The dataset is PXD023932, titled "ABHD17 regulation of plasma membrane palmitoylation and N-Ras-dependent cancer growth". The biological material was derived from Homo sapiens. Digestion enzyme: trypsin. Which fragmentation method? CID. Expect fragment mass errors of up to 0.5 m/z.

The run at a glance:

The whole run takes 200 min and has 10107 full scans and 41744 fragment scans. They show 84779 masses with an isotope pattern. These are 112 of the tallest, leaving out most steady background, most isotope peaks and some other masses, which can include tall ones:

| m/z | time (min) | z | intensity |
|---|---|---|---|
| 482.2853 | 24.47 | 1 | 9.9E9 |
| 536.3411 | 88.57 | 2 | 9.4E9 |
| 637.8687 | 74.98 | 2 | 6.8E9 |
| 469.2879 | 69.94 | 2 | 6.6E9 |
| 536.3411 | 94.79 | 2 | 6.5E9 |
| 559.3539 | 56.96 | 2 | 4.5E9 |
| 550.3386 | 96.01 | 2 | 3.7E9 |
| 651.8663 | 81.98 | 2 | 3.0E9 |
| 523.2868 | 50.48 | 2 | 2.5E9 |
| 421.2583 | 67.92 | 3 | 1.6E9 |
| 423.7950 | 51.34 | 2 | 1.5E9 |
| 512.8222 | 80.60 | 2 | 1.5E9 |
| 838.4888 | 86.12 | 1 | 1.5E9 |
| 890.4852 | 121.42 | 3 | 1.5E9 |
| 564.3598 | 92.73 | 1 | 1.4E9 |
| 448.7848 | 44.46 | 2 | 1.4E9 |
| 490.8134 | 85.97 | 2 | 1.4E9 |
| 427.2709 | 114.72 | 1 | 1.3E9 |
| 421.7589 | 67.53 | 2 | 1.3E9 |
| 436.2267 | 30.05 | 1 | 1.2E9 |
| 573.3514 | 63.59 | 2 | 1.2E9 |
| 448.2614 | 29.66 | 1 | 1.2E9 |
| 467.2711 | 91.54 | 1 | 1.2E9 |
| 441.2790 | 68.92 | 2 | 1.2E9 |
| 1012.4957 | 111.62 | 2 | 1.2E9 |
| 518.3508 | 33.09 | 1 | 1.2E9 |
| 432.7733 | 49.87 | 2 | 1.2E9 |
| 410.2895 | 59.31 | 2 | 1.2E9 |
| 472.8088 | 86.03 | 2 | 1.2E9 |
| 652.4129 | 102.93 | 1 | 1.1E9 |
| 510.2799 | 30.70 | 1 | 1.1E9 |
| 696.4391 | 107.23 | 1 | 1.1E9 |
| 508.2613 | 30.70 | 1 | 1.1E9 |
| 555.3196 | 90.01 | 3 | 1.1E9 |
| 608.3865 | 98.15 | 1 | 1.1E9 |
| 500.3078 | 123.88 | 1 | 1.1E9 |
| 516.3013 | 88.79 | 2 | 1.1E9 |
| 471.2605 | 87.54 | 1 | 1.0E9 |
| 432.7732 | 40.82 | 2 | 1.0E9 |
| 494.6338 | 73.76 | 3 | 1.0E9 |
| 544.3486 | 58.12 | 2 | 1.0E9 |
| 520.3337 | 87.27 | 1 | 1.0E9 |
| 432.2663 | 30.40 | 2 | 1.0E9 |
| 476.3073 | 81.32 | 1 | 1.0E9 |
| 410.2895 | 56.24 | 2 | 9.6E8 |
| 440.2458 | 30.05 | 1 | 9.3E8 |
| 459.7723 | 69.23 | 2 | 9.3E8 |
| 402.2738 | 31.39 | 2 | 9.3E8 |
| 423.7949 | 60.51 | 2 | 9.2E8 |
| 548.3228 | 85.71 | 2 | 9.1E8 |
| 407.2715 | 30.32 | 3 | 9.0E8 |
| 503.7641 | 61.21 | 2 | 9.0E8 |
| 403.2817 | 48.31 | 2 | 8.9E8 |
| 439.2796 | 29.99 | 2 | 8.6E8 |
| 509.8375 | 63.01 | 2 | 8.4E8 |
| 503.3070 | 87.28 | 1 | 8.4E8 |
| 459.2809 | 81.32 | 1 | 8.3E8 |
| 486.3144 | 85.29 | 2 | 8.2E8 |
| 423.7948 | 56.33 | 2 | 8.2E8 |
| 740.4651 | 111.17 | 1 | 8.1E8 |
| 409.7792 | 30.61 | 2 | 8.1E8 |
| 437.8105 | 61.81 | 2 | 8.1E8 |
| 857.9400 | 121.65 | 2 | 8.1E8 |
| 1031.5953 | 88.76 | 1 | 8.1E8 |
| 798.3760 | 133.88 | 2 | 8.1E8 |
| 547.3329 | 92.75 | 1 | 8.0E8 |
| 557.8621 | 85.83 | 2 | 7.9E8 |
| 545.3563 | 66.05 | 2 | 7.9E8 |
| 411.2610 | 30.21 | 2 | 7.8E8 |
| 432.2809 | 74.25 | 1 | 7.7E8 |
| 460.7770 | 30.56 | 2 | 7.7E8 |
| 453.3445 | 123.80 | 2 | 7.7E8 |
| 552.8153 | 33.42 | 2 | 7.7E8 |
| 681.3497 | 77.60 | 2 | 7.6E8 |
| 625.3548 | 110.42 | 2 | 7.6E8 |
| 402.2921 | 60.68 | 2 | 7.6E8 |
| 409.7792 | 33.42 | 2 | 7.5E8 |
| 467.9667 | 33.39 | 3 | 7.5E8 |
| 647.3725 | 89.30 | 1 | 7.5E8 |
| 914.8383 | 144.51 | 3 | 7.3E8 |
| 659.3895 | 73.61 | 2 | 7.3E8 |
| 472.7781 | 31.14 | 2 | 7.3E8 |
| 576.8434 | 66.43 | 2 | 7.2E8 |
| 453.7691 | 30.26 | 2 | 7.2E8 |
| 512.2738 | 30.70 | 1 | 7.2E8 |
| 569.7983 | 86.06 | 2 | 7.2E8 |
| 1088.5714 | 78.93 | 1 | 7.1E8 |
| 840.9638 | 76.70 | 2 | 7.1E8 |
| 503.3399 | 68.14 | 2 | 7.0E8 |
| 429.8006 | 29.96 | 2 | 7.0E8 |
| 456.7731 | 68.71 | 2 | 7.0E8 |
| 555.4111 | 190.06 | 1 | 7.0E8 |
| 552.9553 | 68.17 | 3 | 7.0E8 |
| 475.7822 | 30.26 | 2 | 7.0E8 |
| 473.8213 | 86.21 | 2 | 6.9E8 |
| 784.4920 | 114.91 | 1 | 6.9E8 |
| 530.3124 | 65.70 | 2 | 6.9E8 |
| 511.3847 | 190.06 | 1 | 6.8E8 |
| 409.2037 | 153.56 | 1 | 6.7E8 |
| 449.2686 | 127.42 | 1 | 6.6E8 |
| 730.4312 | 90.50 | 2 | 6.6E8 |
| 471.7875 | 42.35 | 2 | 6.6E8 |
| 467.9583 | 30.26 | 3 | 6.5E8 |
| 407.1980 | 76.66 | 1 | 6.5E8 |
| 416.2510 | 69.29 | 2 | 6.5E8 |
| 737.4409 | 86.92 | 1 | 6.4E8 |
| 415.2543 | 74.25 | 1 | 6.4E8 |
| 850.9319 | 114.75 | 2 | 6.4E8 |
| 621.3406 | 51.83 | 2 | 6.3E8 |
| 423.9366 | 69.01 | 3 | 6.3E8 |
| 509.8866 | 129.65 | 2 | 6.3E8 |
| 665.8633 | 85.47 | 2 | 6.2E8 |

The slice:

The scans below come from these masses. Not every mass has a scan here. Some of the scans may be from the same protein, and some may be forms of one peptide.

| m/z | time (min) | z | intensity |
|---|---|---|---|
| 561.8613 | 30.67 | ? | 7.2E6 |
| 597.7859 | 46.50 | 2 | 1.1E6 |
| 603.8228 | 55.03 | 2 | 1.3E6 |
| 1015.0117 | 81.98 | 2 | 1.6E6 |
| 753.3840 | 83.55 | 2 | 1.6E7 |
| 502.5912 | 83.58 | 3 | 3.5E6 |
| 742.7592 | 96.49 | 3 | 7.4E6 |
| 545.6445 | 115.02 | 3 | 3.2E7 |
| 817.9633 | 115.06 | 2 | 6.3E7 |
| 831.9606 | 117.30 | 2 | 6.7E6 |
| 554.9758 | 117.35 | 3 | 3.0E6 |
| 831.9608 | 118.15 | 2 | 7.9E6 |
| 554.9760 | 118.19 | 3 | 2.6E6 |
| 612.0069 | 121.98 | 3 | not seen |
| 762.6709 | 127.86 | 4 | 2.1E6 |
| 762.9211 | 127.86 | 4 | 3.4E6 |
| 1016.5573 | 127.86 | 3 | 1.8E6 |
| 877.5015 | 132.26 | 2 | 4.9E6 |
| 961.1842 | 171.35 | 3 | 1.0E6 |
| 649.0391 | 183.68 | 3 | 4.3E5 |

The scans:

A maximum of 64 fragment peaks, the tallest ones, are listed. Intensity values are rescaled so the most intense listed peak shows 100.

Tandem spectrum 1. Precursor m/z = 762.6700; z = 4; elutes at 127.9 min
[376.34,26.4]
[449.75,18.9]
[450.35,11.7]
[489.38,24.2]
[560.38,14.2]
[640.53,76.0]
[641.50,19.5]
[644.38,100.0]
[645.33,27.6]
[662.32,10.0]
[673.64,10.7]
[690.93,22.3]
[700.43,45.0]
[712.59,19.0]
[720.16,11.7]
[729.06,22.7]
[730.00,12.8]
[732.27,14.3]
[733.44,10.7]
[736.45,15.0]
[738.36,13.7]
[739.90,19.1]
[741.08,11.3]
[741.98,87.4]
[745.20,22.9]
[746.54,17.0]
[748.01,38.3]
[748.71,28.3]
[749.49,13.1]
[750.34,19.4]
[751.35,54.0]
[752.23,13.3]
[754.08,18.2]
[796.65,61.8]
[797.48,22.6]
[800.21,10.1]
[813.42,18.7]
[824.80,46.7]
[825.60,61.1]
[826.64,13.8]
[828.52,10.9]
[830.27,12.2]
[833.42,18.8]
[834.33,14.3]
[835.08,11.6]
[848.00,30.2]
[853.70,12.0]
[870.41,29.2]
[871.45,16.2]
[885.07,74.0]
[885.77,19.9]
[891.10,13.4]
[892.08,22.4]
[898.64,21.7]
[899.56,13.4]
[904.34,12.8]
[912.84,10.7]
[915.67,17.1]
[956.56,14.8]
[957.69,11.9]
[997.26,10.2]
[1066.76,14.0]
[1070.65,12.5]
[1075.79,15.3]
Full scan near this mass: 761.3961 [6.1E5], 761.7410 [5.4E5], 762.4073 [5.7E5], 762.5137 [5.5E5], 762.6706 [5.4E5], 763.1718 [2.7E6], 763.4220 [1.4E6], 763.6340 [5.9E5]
Likeliest peptide: [+229.1629]-GSGGGVPGGSETGGLGGPGTPGGGLPQLALK[+229.1629], 90%
From: Peroxisomal membrane protein 11B (PEX11B, O96011)
Peak assignments:
376.34: y1
489.38: y2
560.38: y3
640.53: y11++
644.38: b6
645.33: b6 iso1
673.64: y4
700.43: b15++
729.06: b16++
796.65: y15++
824.80: y16++
885.07: b20++
898.64: y6
899.56: y6 iso1
1075.79: b25++

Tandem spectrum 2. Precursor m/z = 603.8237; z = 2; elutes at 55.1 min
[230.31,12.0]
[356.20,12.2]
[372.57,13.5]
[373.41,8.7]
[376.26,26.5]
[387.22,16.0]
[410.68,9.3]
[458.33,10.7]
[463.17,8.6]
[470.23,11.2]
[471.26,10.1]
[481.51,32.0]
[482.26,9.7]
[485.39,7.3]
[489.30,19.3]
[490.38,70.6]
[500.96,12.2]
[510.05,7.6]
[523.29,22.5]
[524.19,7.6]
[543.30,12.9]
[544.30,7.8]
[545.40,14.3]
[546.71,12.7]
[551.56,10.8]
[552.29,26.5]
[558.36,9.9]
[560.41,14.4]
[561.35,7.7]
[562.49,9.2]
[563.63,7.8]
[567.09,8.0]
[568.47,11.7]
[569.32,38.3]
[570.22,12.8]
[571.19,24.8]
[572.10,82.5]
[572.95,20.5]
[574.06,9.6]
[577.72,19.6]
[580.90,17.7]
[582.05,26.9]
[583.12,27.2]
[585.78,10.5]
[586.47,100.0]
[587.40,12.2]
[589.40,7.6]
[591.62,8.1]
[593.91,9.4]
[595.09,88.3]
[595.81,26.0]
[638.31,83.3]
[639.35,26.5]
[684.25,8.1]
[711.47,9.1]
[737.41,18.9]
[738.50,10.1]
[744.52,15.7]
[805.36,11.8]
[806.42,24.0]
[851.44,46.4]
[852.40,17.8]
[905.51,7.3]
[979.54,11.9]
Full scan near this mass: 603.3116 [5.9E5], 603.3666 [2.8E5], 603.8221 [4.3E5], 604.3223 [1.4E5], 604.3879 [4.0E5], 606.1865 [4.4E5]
Likeliest peptide: NLQNVDM[+15.9949]K[+229.1629], 99%
From: CD44 antigen (CD44, P16070)
Peak assignments:
356.20: b3
376.26: y1
470.23: b4
490.38: y6++
523.29: y2
524.19: y2 iso1
552.29: b5-NH3
569.32: b5
570.22: b5 iso1
595.09: precursor-H2O++
638.31: y3
639.35: y3 iso1
684.25: b6
737.41: y4
738.50: y4 iso1
851.44: y5
852.40: y5 iso1
979.54: y6

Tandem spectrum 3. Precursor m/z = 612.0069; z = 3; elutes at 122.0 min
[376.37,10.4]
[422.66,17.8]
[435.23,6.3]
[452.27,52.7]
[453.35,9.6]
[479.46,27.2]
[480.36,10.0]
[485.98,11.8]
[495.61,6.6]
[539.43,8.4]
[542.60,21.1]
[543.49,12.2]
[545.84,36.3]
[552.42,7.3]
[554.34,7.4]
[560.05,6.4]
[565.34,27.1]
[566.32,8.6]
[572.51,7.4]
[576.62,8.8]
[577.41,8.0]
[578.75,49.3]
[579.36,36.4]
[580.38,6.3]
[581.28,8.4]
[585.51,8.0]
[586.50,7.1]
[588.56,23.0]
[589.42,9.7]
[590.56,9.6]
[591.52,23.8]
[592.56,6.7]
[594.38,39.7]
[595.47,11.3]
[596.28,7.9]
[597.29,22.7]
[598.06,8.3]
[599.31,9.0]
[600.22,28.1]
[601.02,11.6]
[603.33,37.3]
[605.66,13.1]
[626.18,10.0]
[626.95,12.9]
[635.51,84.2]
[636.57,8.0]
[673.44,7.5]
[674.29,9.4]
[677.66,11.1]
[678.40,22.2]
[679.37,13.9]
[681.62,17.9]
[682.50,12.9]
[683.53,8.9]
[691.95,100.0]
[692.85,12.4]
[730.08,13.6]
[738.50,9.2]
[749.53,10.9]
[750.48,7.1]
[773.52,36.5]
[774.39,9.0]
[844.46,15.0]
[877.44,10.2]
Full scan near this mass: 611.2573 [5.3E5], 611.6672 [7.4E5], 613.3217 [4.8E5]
Likeliest peptide: [+229.1629]-ADANTAAIQAILYNR, 90%
From: NADH-ubiquinone oxidoreductase chain 5 (MT-ND5, P03915)
Peak assignments:
422.66: b7++
435.23: y3-NH3
452.27: y3
453.35: y3 iso1
479.46: b8++
565.34: y4
566.32: y4 iso1
578.75: b10++
635.51: b11++
678.40: y5
691.95: b12++
749.53: y6
773.52: b13++ or b6
844.46: b7
877.44: y7

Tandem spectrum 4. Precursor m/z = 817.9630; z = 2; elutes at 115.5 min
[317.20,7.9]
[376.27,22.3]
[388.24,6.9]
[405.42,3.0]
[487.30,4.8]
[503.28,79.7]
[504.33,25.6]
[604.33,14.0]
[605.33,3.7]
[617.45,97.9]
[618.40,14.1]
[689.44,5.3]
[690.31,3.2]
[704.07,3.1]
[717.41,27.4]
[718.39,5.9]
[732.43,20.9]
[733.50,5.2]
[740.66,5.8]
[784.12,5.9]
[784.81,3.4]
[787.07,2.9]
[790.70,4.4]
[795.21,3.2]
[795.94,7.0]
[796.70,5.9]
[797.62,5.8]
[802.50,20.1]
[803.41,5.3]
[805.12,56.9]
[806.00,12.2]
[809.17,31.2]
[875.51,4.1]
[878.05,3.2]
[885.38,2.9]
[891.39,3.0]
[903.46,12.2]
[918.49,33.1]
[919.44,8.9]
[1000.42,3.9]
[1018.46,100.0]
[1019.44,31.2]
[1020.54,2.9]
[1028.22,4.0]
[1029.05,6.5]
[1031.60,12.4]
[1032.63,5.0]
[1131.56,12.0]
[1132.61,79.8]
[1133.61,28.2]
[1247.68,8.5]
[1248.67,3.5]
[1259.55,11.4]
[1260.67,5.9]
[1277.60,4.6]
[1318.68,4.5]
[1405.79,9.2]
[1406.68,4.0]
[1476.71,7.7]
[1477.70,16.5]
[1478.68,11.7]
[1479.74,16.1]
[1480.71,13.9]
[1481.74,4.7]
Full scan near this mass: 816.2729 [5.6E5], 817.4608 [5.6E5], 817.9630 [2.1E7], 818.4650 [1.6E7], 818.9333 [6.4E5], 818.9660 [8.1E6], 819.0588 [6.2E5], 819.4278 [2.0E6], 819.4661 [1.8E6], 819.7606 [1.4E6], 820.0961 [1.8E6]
Likeliest peptide: [+229.1629]-SADTLWDIQK[+229.1629], 99%
From: L-lactate dehydrogenase B chain (LDHB, P07195)
Peak assignments:
317.20: b1
376.27: y1
388.24: b2
487.30: y2-NH3
503.28: b3
504.33: y2
604.33: b4
605.33: b4 iso1
617.45: y3
618.40: y3 iso1
689.44: a5
717.41: b5
718.39: b5 iso1
732.43: y4
733.50: y4 iso1
809.17: precursor-H2O++
875.51: a6
885.38: b6-H2O
903.46: b6
918.49: y5
919.44: y5 iso1
1000.42: b7-H2O
1018.46: b7
1019.44: b7 iso1
1031.60: y6
1032.63: y6 iso1
1131.56: b8
1132.61: y7
1133.61: y7 iso1
1247.68: y8
1248.67: y8 iso1
1259.55: b9
1260.67: b9 iso1
1318.68: y9

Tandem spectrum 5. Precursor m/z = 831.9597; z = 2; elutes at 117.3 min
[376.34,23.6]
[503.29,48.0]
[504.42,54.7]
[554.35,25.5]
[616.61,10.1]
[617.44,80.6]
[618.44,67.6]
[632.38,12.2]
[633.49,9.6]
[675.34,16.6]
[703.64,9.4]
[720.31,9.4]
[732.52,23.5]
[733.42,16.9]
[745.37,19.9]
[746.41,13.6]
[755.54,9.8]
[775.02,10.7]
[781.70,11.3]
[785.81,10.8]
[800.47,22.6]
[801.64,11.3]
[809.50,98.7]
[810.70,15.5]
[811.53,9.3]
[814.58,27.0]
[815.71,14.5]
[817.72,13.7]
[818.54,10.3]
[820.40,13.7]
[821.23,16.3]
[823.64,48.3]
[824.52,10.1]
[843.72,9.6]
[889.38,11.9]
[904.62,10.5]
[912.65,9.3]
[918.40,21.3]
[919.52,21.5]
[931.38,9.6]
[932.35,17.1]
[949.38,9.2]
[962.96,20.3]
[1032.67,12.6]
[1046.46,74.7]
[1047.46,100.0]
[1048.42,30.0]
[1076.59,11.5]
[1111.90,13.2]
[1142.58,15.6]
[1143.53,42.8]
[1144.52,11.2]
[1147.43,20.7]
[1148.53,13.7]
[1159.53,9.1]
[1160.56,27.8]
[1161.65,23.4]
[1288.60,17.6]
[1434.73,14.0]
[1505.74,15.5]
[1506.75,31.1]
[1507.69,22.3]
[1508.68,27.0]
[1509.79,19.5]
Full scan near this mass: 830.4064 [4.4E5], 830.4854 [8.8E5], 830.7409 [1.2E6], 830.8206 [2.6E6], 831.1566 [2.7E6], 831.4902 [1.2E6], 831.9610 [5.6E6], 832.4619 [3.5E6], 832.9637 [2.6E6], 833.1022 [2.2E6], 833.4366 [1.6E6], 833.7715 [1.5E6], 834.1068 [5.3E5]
Compared with scan 4, the neutral mass is about 27.99 Da heavier. Shared peaks include scan 4's b3, y1, y2, y3, y4 and y5. Moved by the same mass: that scan's b4 to 632.38, b5 to 745.37, b6 to 931.38, b7 to 1046.46, b8 to 1159.53.
Likeliest peptide: [+229.1629]-SADT[+27.9949]LWDIQK[+229.1629], 90%
From: L-lactate dehydrogenase B chain (LDHB, P07195)
Peak assignments:
376.34: y1
503.29: b3
504.42: y2
617.44: y3
632.38: b4
732.52: y4
745.37: b5
918.40: y5
931.38: b6
1046.46: b7
1159.53: b8
1160.56: y7
1161.65: y7 iso1

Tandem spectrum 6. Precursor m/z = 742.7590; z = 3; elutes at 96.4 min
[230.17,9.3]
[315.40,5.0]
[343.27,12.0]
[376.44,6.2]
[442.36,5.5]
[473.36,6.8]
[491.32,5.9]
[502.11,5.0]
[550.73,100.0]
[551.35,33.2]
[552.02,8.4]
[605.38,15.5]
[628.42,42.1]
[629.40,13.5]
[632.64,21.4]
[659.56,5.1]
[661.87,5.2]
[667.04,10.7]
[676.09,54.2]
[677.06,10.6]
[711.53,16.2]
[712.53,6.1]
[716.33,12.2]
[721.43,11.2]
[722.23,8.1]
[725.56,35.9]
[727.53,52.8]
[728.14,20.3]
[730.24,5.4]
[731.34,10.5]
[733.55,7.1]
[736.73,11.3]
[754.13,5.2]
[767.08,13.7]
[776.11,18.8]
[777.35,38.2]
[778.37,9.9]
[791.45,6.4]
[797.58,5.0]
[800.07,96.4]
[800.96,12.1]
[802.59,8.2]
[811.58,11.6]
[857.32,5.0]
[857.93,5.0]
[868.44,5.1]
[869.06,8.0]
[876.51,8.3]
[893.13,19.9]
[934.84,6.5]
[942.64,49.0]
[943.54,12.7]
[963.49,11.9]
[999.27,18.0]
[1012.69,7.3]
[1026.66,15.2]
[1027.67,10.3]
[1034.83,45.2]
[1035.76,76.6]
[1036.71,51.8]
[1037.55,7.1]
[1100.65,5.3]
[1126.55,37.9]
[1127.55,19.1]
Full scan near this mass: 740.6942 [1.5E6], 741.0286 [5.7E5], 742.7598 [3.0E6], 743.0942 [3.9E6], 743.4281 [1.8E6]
Likeliest peptide: [+229.1629]-IVADK[+229.1629]DYSVTANS[+27.9949]K[+229.1629], 90%
From: L-lactate dehydrogenase B chain (LDHB, P07195)
Peak assignments:
343.27: b1
442.36: b2
491.32: y2
550.73: b6++
605.38: y3
628.42: b4
629.40: b4 iso1
632.64: b7++
667.04: b8-H2O++
676.09: b8++
716.33: b9-H2O++
725.56: b9++
736.73: precursor-H2O+++
767.08: b10-H2O++
776.11: b10++
777.35: y5
778.37: y5 iso1
800.07: y10++
802.59: b11-H2O++
811.58: b11++
857.32: y11++
868.44: b12++
876.51: y6
893.13: y12++
942.64: y13++
963.49: y7
1100.65: b6
1126.55: y8
1127.55: y8 iso1

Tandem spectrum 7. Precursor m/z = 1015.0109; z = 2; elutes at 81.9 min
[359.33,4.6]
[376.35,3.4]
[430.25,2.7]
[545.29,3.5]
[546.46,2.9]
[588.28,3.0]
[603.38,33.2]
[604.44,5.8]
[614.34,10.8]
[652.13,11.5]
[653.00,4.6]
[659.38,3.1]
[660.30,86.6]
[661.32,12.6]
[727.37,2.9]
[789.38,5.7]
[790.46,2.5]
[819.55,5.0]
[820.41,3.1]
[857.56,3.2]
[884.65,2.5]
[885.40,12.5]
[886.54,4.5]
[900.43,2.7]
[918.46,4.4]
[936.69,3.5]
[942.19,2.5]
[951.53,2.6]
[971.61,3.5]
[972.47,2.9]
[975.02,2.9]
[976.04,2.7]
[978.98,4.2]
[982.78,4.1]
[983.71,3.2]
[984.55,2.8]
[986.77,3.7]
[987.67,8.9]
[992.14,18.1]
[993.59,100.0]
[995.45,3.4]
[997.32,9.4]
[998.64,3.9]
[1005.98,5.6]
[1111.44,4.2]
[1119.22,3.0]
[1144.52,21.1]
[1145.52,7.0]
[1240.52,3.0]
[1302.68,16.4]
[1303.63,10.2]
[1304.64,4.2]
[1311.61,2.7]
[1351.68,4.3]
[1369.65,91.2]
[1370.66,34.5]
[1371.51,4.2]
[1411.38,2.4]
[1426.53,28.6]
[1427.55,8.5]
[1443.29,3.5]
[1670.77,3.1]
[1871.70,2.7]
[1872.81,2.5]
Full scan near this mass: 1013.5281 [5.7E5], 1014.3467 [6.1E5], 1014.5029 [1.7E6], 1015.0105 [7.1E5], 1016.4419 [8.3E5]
Likeliest peptide: [+229.1629]-EAS[+27.9949]DPQPEEADGGLK[+229.1629], 90%
From: F-actin-capping protein subunit alpha-1 (CAPZA1, P52907)
Peak assignments:
376.35: y1
430.25: b2
545.29: b3
603.38: y4
604.44: y4 iso1
660.30: b4
661.32: b4 iso1
789.38: y6
790.46: y6 iso1
885.40: b6
886.54: b6 iso1
900.43: y7-H2O
918.46: y7
1005.98: precursor-H2O++
1111.44: b8
1144.52: y9
1145.52: y9 iso1
1240.52: b9
1311.61: b10
1351.68: y11-H2O
1369.65: y11
1370.66: y11 iso1
1426.53: b11
1427.55: b11 iso1
1670.77: y14

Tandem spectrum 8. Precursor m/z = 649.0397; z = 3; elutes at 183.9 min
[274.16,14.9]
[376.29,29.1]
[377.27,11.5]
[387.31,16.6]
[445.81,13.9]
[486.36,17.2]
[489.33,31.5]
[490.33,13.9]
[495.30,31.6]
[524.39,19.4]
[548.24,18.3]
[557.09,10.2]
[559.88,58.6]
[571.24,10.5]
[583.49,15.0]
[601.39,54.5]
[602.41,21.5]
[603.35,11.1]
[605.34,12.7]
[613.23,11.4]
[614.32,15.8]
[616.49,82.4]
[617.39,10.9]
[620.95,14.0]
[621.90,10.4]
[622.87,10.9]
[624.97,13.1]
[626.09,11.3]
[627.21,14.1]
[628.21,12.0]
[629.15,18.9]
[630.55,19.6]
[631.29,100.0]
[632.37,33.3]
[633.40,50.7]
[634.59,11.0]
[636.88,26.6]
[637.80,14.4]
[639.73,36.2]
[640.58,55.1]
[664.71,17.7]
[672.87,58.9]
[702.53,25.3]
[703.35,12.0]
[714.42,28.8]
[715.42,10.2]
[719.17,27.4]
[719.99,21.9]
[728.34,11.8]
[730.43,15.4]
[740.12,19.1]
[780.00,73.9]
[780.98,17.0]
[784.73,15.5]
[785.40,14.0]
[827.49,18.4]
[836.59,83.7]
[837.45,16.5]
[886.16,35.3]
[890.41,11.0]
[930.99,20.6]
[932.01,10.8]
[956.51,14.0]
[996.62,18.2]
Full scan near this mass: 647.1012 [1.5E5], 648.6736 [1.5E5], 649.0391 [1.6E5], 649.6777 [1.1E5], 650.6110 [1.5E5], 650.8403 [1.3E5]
Likeliest peptide: [+229.1629]-SC[+57.0215]QTALVEILDVIVR, 90%
From: Isoleucine--tRNA ligase, mitochondrial (IARS2, Q9NSE4)
Peak assignments:
274.16: y2
387.31: y3
486.36: y4
495.30: b7++
559.88: b8++
601.39: y5
602.41: y5 iso1
605.34: b3
616.49: b9++
672.87: b10++
714.42: y6
715.42: y6 iso1
730.43: b11++
780.00: b12++
827.49: y7
836.59: b13++
886.16: b14++
890.41: b6
956.51: y8

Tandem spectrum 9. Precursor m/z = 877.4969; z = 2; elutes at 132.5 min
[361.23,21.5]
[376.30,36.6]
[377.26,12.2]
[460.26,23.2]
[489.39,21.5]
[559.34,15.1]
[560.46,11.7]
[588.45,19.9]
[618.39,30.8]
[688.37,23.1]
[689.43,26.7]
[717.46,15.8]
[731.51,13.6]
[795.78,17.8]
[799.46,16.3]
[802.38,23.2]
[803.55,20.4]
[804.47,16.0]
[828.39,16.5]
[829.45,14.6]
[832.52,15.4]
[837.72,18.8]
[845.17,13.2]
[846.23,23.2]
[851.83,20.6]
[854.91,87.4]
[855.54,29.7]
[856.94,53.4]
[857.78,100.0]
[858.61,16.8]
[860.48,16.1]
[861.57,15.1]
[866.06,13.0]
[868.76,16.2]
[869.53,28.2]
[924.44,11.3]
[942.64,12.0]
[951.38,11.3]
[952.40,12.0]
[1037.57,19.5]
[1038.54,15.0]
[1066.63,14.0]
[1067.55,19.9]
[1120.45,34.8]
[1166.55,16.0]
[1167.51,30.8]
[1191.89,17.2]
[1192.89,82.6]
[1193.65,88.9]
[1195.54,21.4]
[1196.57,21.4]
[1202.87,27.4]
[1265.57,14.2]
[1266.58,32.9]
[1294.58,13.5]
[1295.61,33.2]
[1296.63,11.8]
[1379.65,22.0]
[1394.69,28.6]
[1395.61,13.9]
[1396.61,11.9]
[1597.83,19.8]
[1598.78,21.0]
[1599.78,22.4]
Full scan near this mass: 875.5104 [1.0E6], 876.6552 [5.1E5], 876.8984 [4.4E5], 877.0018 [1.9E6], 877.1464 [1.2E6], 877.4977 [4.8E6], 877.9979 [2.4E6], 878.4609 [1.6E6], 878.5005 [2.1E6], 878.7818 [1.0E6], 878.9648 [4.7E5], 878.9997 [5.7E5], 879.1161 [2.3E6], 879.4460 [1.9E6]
Likeliest peptide: [+229.1629]-MVVES[+27.9949]AYEVIK[+229.1629], 90%
From: L-lactate dehydrogenase B chain (LDHB, P07195)
Peak assignments:
361.23: b1
376.30: y1
377.26: y1 iso1
460.26: b2
489.39: y2
559.34: b3
588.45: y3
688.37: b4
717.46: y4
868.76: precursor-H2O++
1037.57: b7
1038.54: b7 iso1
1066.63: y7
1166.55: b8
1195.54: y8
1265.57: b9
1294.58: y9

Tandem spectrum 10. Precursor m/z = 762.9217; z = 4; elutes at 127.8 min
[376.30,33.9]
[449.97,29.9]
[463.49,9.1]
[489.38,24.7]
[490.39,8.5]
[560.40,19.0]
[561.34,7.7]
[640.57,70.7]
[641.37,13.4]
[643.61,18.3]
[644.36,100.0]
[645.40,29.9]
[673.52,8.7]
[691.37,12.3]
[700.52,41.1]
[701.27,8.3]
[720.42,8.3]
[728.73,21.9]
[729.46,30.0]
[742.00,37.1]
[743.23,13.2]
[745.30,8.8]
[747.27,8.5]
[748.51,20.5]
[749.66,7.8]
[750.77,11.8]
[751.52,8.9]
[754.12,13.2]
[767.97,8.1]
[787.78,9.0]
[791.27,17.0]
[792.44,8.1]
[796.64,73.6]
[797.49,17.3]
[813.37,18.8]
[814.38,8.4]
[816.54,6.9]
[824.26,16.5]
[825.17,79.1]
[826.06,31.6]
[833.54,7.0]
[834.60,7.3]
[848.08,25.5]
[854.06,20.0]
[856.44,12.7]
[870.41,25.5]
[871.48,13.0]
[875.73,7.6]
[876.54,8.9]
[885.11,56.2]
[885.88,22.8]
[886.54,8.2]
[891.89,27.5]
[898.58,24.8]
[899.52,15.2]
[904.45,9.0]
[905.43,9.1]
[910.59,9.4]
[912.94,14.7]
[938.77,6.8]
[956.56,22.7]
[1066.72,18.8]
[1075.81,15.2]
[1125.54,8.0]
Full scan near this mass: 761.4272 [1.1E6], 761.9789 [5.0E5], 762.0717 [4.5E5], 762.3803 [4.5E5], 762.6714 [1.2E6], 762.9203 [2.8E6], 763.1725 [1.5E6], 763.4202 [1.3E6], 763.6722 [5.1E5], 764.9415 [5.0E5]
Likeliest peptide: [+229.1629]-GSGGGVPGGSETGGLGGPGTPGGGLPQLALK[+229.1629] as its M+1 isotope, 90%
From: Peroxisomal membrane protein 11B (PEX11B, O96011)
Peak assignments:
376.30: y1
449.97: y6++
489.38: y2
490.39: y2 iso1
560.40: y3
561.34: y3 iso1
640.57: y11++
644.36: b6
645.40: b6 iso1
673.52: y4
700.52: b15++
748.51: b17-H2O++
767.97: y14++
796.64: y15++
825.17: y16++
834.60: b19++
885.11: b20++
898.58: y6
899.52: y6 iso1
938.77: y19++
1066.72: b25-H2O++
1075.81: b25++

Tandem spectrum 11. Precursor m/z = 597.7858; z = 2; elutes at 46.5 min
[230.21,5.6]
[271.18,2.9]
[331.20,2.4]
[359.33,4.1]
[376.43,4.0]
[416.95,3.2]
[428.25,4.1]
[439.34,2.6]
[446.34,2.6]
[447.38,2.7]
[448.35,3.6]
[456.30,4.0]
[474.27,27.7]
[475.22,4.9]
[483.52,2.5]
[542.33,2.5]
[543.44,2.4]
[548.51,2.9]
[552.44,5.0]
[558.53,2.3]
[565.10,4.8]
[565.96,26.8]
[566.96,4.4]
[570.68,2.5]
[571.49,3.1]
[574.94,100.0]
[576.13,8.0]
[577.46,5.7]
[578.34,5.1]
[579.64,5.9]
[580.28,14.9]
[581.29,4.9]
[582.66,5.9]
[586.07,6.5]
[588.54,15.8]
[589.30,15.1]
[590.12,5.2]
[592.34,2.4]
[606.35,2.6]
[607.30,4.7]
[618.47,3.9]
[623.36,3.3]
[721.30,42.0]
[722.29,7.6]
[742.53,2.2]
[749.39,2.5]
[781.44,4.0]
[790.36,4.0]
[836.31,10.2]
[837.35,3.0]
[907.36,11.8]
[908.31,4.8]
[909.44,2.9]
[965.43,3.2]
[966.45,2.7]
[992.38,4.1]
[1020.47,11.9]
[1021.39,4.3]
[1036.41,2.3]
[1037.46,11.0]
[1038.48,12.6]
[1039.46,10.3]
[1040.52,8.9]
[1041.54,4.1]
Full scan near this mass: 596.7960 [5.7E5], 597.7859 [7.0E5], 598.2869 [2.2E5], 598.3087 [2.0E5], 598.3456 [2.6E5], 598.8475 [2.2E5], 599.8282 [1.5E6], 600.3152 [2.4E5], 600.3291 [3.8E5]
Likeliest peptide: [+229.1629]-ESC[+57.0215]DS[+27.9949]ALR, 70%
From: F-actin-capping protein subunit alpha-1 (CAPZA1, P52907), if the peptide is right
Peak assignments:
271.18: y2-NH3
331.20: a1
428.25: b2-H2O
446.34: b2
456.30: y4-H2O
474.27: y4
475.22: y4 iso1
588.54: precursor-H2O++
606.35: b3
721.30: b4
722.29: b4 iso1
749.39: y6
836.31: y7 or b5
907.36: b6
908.31: b6 iso1
1020.47: b7
1021.39: b7 iso1

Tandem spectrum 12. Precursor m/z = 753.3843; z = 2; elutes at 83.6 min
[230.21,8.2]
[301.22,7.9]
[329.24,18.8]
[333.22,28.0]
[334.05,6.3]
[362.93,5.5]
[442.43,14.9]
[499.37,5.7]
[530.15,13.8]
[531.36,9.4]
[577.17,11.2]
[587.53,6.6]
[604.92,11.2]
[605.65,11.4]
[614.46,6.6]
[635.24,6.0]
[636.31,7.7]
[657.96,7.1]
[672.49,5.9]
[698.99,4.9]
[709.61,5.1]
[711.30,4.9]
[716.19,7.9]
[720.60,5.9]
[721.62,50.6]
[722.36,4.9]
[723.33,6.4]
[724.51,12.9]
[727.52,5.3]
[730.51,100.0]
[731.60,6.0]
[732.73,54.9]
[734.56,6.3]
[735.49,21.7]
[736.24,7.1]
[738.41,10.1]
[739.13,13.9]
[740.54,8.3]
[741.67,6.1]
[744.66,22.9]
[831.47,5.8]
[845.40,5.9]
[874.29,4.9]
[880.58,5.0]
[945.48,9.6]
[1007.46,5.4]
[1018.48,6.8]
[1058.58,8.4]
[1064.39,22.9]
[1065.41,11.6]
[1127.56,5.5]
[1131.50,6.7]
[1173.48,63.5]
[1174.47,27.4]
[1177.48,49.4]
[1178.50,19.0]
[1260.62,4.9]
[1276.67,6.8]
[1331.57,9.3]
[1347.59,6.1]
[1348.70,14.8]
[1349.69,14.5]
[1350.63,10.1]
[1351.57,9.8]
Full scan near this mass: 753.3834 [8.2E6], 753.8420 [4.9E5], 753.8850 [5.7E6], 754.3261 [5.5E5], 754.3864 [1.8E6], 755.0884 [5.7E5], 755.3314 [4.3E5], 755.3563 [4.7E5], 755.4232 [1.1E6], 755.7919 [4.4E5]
Likeliest peptide: [+229.1629]-VIGS[+27.9949]GC[+57.0215]NLDSAR, 90%
From: L-lactate dehydrogenase B chain (LDHB, P07195) (or a close relative)
Peak assignments:
301.22: a1
329.24: b1
333.22: y3
442.43: b2
499.37: b3
614.46: b4
744.66: precursor-H2O++
831.47: b6
874.29: y8-H2O
945.48: b7
1007.46: y9
1058.58: b8
1064.39: y10
1065.41: y10 iso1
1173.48: b9
1174.47: b9 iso1
1177.48: y11
1178.50: y11 iso1
1260.62: b10
1331.57: b11

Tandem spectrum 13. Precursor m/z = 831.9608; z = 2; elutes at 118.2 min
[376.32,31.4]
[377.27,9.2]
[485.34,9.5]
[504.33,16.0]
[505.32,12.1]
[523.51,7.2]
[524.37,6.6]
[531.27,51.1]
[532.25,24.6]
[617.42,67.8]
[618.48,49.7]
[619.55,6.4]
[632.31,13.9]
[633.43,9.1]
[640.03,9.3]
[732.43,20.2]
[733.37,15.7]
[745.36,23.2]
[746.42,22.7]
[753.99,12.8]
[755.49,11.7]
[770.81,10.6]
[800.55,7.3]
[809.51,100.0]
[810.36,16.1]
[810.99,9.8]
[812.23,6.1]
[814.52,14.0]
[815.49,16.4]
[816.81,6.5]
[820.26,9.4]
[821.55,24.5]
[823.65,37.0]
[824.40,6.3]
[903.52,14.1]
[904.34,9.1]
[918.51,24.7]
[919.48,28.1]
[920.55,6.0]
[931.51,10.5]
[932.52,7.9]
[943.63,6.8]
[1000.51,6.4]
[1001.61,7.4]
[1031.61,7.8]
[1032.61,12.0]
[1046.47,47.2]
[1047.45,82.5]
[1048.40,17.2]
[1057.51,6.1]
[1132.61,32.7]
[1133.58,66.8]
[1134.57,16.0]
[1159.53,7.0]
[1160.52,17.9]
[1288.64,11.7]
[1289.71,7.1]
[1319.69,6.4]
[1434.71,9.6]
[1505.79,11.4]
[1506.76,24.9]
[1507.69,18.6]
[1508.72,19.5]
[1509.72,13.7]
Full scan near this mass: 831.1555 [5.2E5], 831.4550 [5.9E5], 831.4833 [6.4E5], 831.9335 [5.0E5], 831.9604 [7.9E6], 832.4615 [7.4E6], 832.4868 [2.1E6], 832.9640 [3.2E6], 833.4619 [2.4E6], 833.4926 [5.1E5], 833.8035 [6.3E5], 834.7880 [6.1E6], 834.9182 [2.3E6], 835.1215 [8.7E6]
The same precursor as scan 5. A modification may sit on another residue here, which would move the fragments between the two sites. Shared peaks include scan 5's b6, b7, b8, y1, y2, y3, y4 and y5.
Likeliest peptide: [+229.1629]-S[+27.9949]ADTLWDIQK[+229.1629], 85%
From: L-lactate dehydrogenase B chain (LDHB, P07195)
Peak assignments:
376.32: y1
377.27: y1 iso1
504.33: y2
531.27: b3
617.42: y3
632.31: b4
732.43: y4
745.36: b5
918.51: y5
931.51: b6
932.52: b6 iso1
1031.61: y6
1046.47: b7
1132.61: y7
1159.53: b8

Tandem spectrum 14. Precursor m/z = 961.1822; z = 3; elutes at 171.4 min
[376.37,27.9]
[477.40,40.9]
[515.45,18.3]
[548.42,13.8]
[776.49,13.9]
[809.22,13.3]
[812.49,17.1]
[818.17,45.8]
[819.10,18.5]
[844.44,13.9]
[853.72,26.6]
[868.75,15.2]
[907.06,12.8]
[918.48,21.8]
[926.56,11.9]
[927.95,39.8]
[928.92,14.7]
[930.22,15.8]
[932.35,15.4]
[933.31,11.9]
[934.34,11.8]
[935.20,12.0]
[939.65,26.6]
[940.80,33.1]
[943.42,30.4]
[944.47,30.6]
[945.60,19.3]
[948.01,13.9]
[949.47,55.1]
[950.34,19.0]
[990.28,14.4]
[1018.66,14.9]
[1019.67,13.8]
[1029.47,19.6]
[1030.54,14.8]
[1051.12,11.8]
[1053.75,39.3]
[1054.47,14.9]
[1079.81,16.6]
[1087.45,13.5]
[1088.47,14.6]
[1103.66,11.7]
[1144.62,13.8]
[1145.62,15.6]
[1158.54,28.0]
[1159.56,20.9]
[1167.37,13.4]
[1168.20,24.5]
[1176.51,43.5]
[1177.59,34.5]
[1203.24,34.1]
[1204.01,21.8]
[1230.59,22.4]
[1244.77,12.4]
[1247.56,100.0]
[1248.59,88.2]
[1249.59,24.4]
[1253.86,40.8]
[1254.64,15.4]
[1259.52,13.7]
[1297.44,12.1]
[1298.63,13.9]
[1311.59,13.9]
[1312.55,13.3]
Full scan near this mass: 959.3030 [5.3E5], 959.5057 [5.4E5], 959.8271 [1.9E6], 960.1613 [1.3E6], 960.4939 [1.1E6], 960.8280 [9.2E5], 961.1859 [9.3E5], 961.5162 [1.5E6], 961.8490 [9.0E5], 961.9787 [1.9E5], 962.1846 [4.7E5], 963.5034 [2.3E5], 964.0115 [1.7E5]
Likeliest peptide: [+229.1629]-ASDVLENAFAPLLDEQYDLATK[+229.1629], 90%
From: Golgi phosphoprotein 3 (GOLPH3, Q9H4A6)
Peak assignments:
376.37: y1
477.40: y2
548.42: y3
776.49: y5
818.17: y12++
844.44: b6
853.72: y13++
939.65: y6
1029.47: b8
1030.54: b8 iso1
1053.75: b17++
1158.54: b9-H2O or b19-H2O++
1176.51: b9
1177.59: b9 iso1
1203.24: b20++
1230.59: b10-NH3
1244.77: b21-H2O++
1247.56: b10 or y20++
1253.86: b21++
1311.59: y9
1312.55: y9 iso1

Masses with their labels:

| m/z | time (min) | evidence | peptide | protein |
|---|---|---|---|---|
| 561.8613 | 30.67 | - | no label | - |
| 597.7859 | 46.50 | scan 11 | [+229.1629]-ESC[+57.0215]DS[+27.9949]ALR (uncertain) | CAPZA1, if the peptide is right |
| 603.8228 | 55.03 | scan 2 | NLQNVDM[+15.9949]K[+229.1629] | CD44 |
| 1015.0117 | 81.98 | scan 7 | [+229.1629]-EAS[+27.9949]DPQPEEADGGLK[+229.1629] | CAPZA1 |
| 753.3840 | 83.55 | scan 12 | [+229.1629]-VIGS[+27.9949]GC[+57.0215]NLDSAR | LDHB (or a close relative) |
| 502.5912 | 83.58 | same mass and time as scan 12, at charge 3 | [+229.1629]-VIGS[+27.9949]GC[+57.0215]NLDSAR | LDHB (or a close relative) |
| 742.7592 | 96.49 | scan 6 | [+229.1629]-IVADK[+229.1629]DYSVTANS[+27.9949]K[+229.1629] | LDHB |
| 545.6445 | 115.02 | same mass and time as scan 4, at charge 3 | [+229.1629]-SADTLWDIQK[+229.1629] | LDHB |
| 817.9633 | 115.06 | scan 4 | [+229.1629]-SADTLWDIQK[+229.1629] | LDHB |
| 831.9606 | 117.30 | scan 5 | [+229.1629]-SADT[+27.9949]LWDIQK[+229.1629] | LDHB |
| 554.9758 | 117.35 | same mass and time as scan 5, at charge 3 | [+229.1629]-SADT[+27.9949]LWDIQK[+229.1629] | LDHB |
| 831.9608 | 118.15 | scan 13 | [+229.1629]-S[+27.9949]ADTLWDIQK[+229.1629] | LDHB |
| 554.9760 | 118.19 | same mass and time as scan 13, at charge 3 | [+229.1629]-S[+27.9949]ADTLWDIQK[+229.1629] | LDHB |
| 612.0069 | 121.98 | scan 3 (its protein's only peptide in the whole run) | [+229.1629]-ADANTAAIQAILYNR | MT-ND5 (rests on one peptide) |
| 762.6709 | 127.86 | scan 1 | [+229.1629]-GSGGGVPGGSETGGLGGPGTPGGGLPQLALK[+229.1629] | PEX11B |
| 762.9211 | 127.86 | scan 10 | [+229.1629]-GSGGGVPGGSETGGLGGPGTPGGGLPQLALK[+229.1629] as its M+1 isotope | PEX11B |
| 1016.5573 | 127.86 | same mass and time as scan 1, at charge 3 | [+229.1629]-GSGGGVPGGSETGGLGGPGTPGGGLPQLALK[+229.1629] | PEX11B |
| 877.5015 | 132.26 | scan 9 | [+229.1629]-MVVES[+27.9949]AYEVIK[+229.1629] | LDHB |
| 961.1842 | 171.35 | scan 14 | [+229.1629]-ASDVLENAFAPLLDEQYDLATK[+229.1629] | GOLPH3 |
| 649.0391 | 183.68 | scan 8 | [+229.1629]-SC[+57.0215]QTALVEILDVIVR | IARS2 |

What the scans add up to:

- Scans 4, 5, 6, 9, 12 and 13: 4 peptides of L-lactate dehydrogenase B chain (LDHB, P07195). These scans cover residues 78-91, 159-170, 234-244 and 320-329 of its 334 residues. 1 of the peptides could also come from a close relative.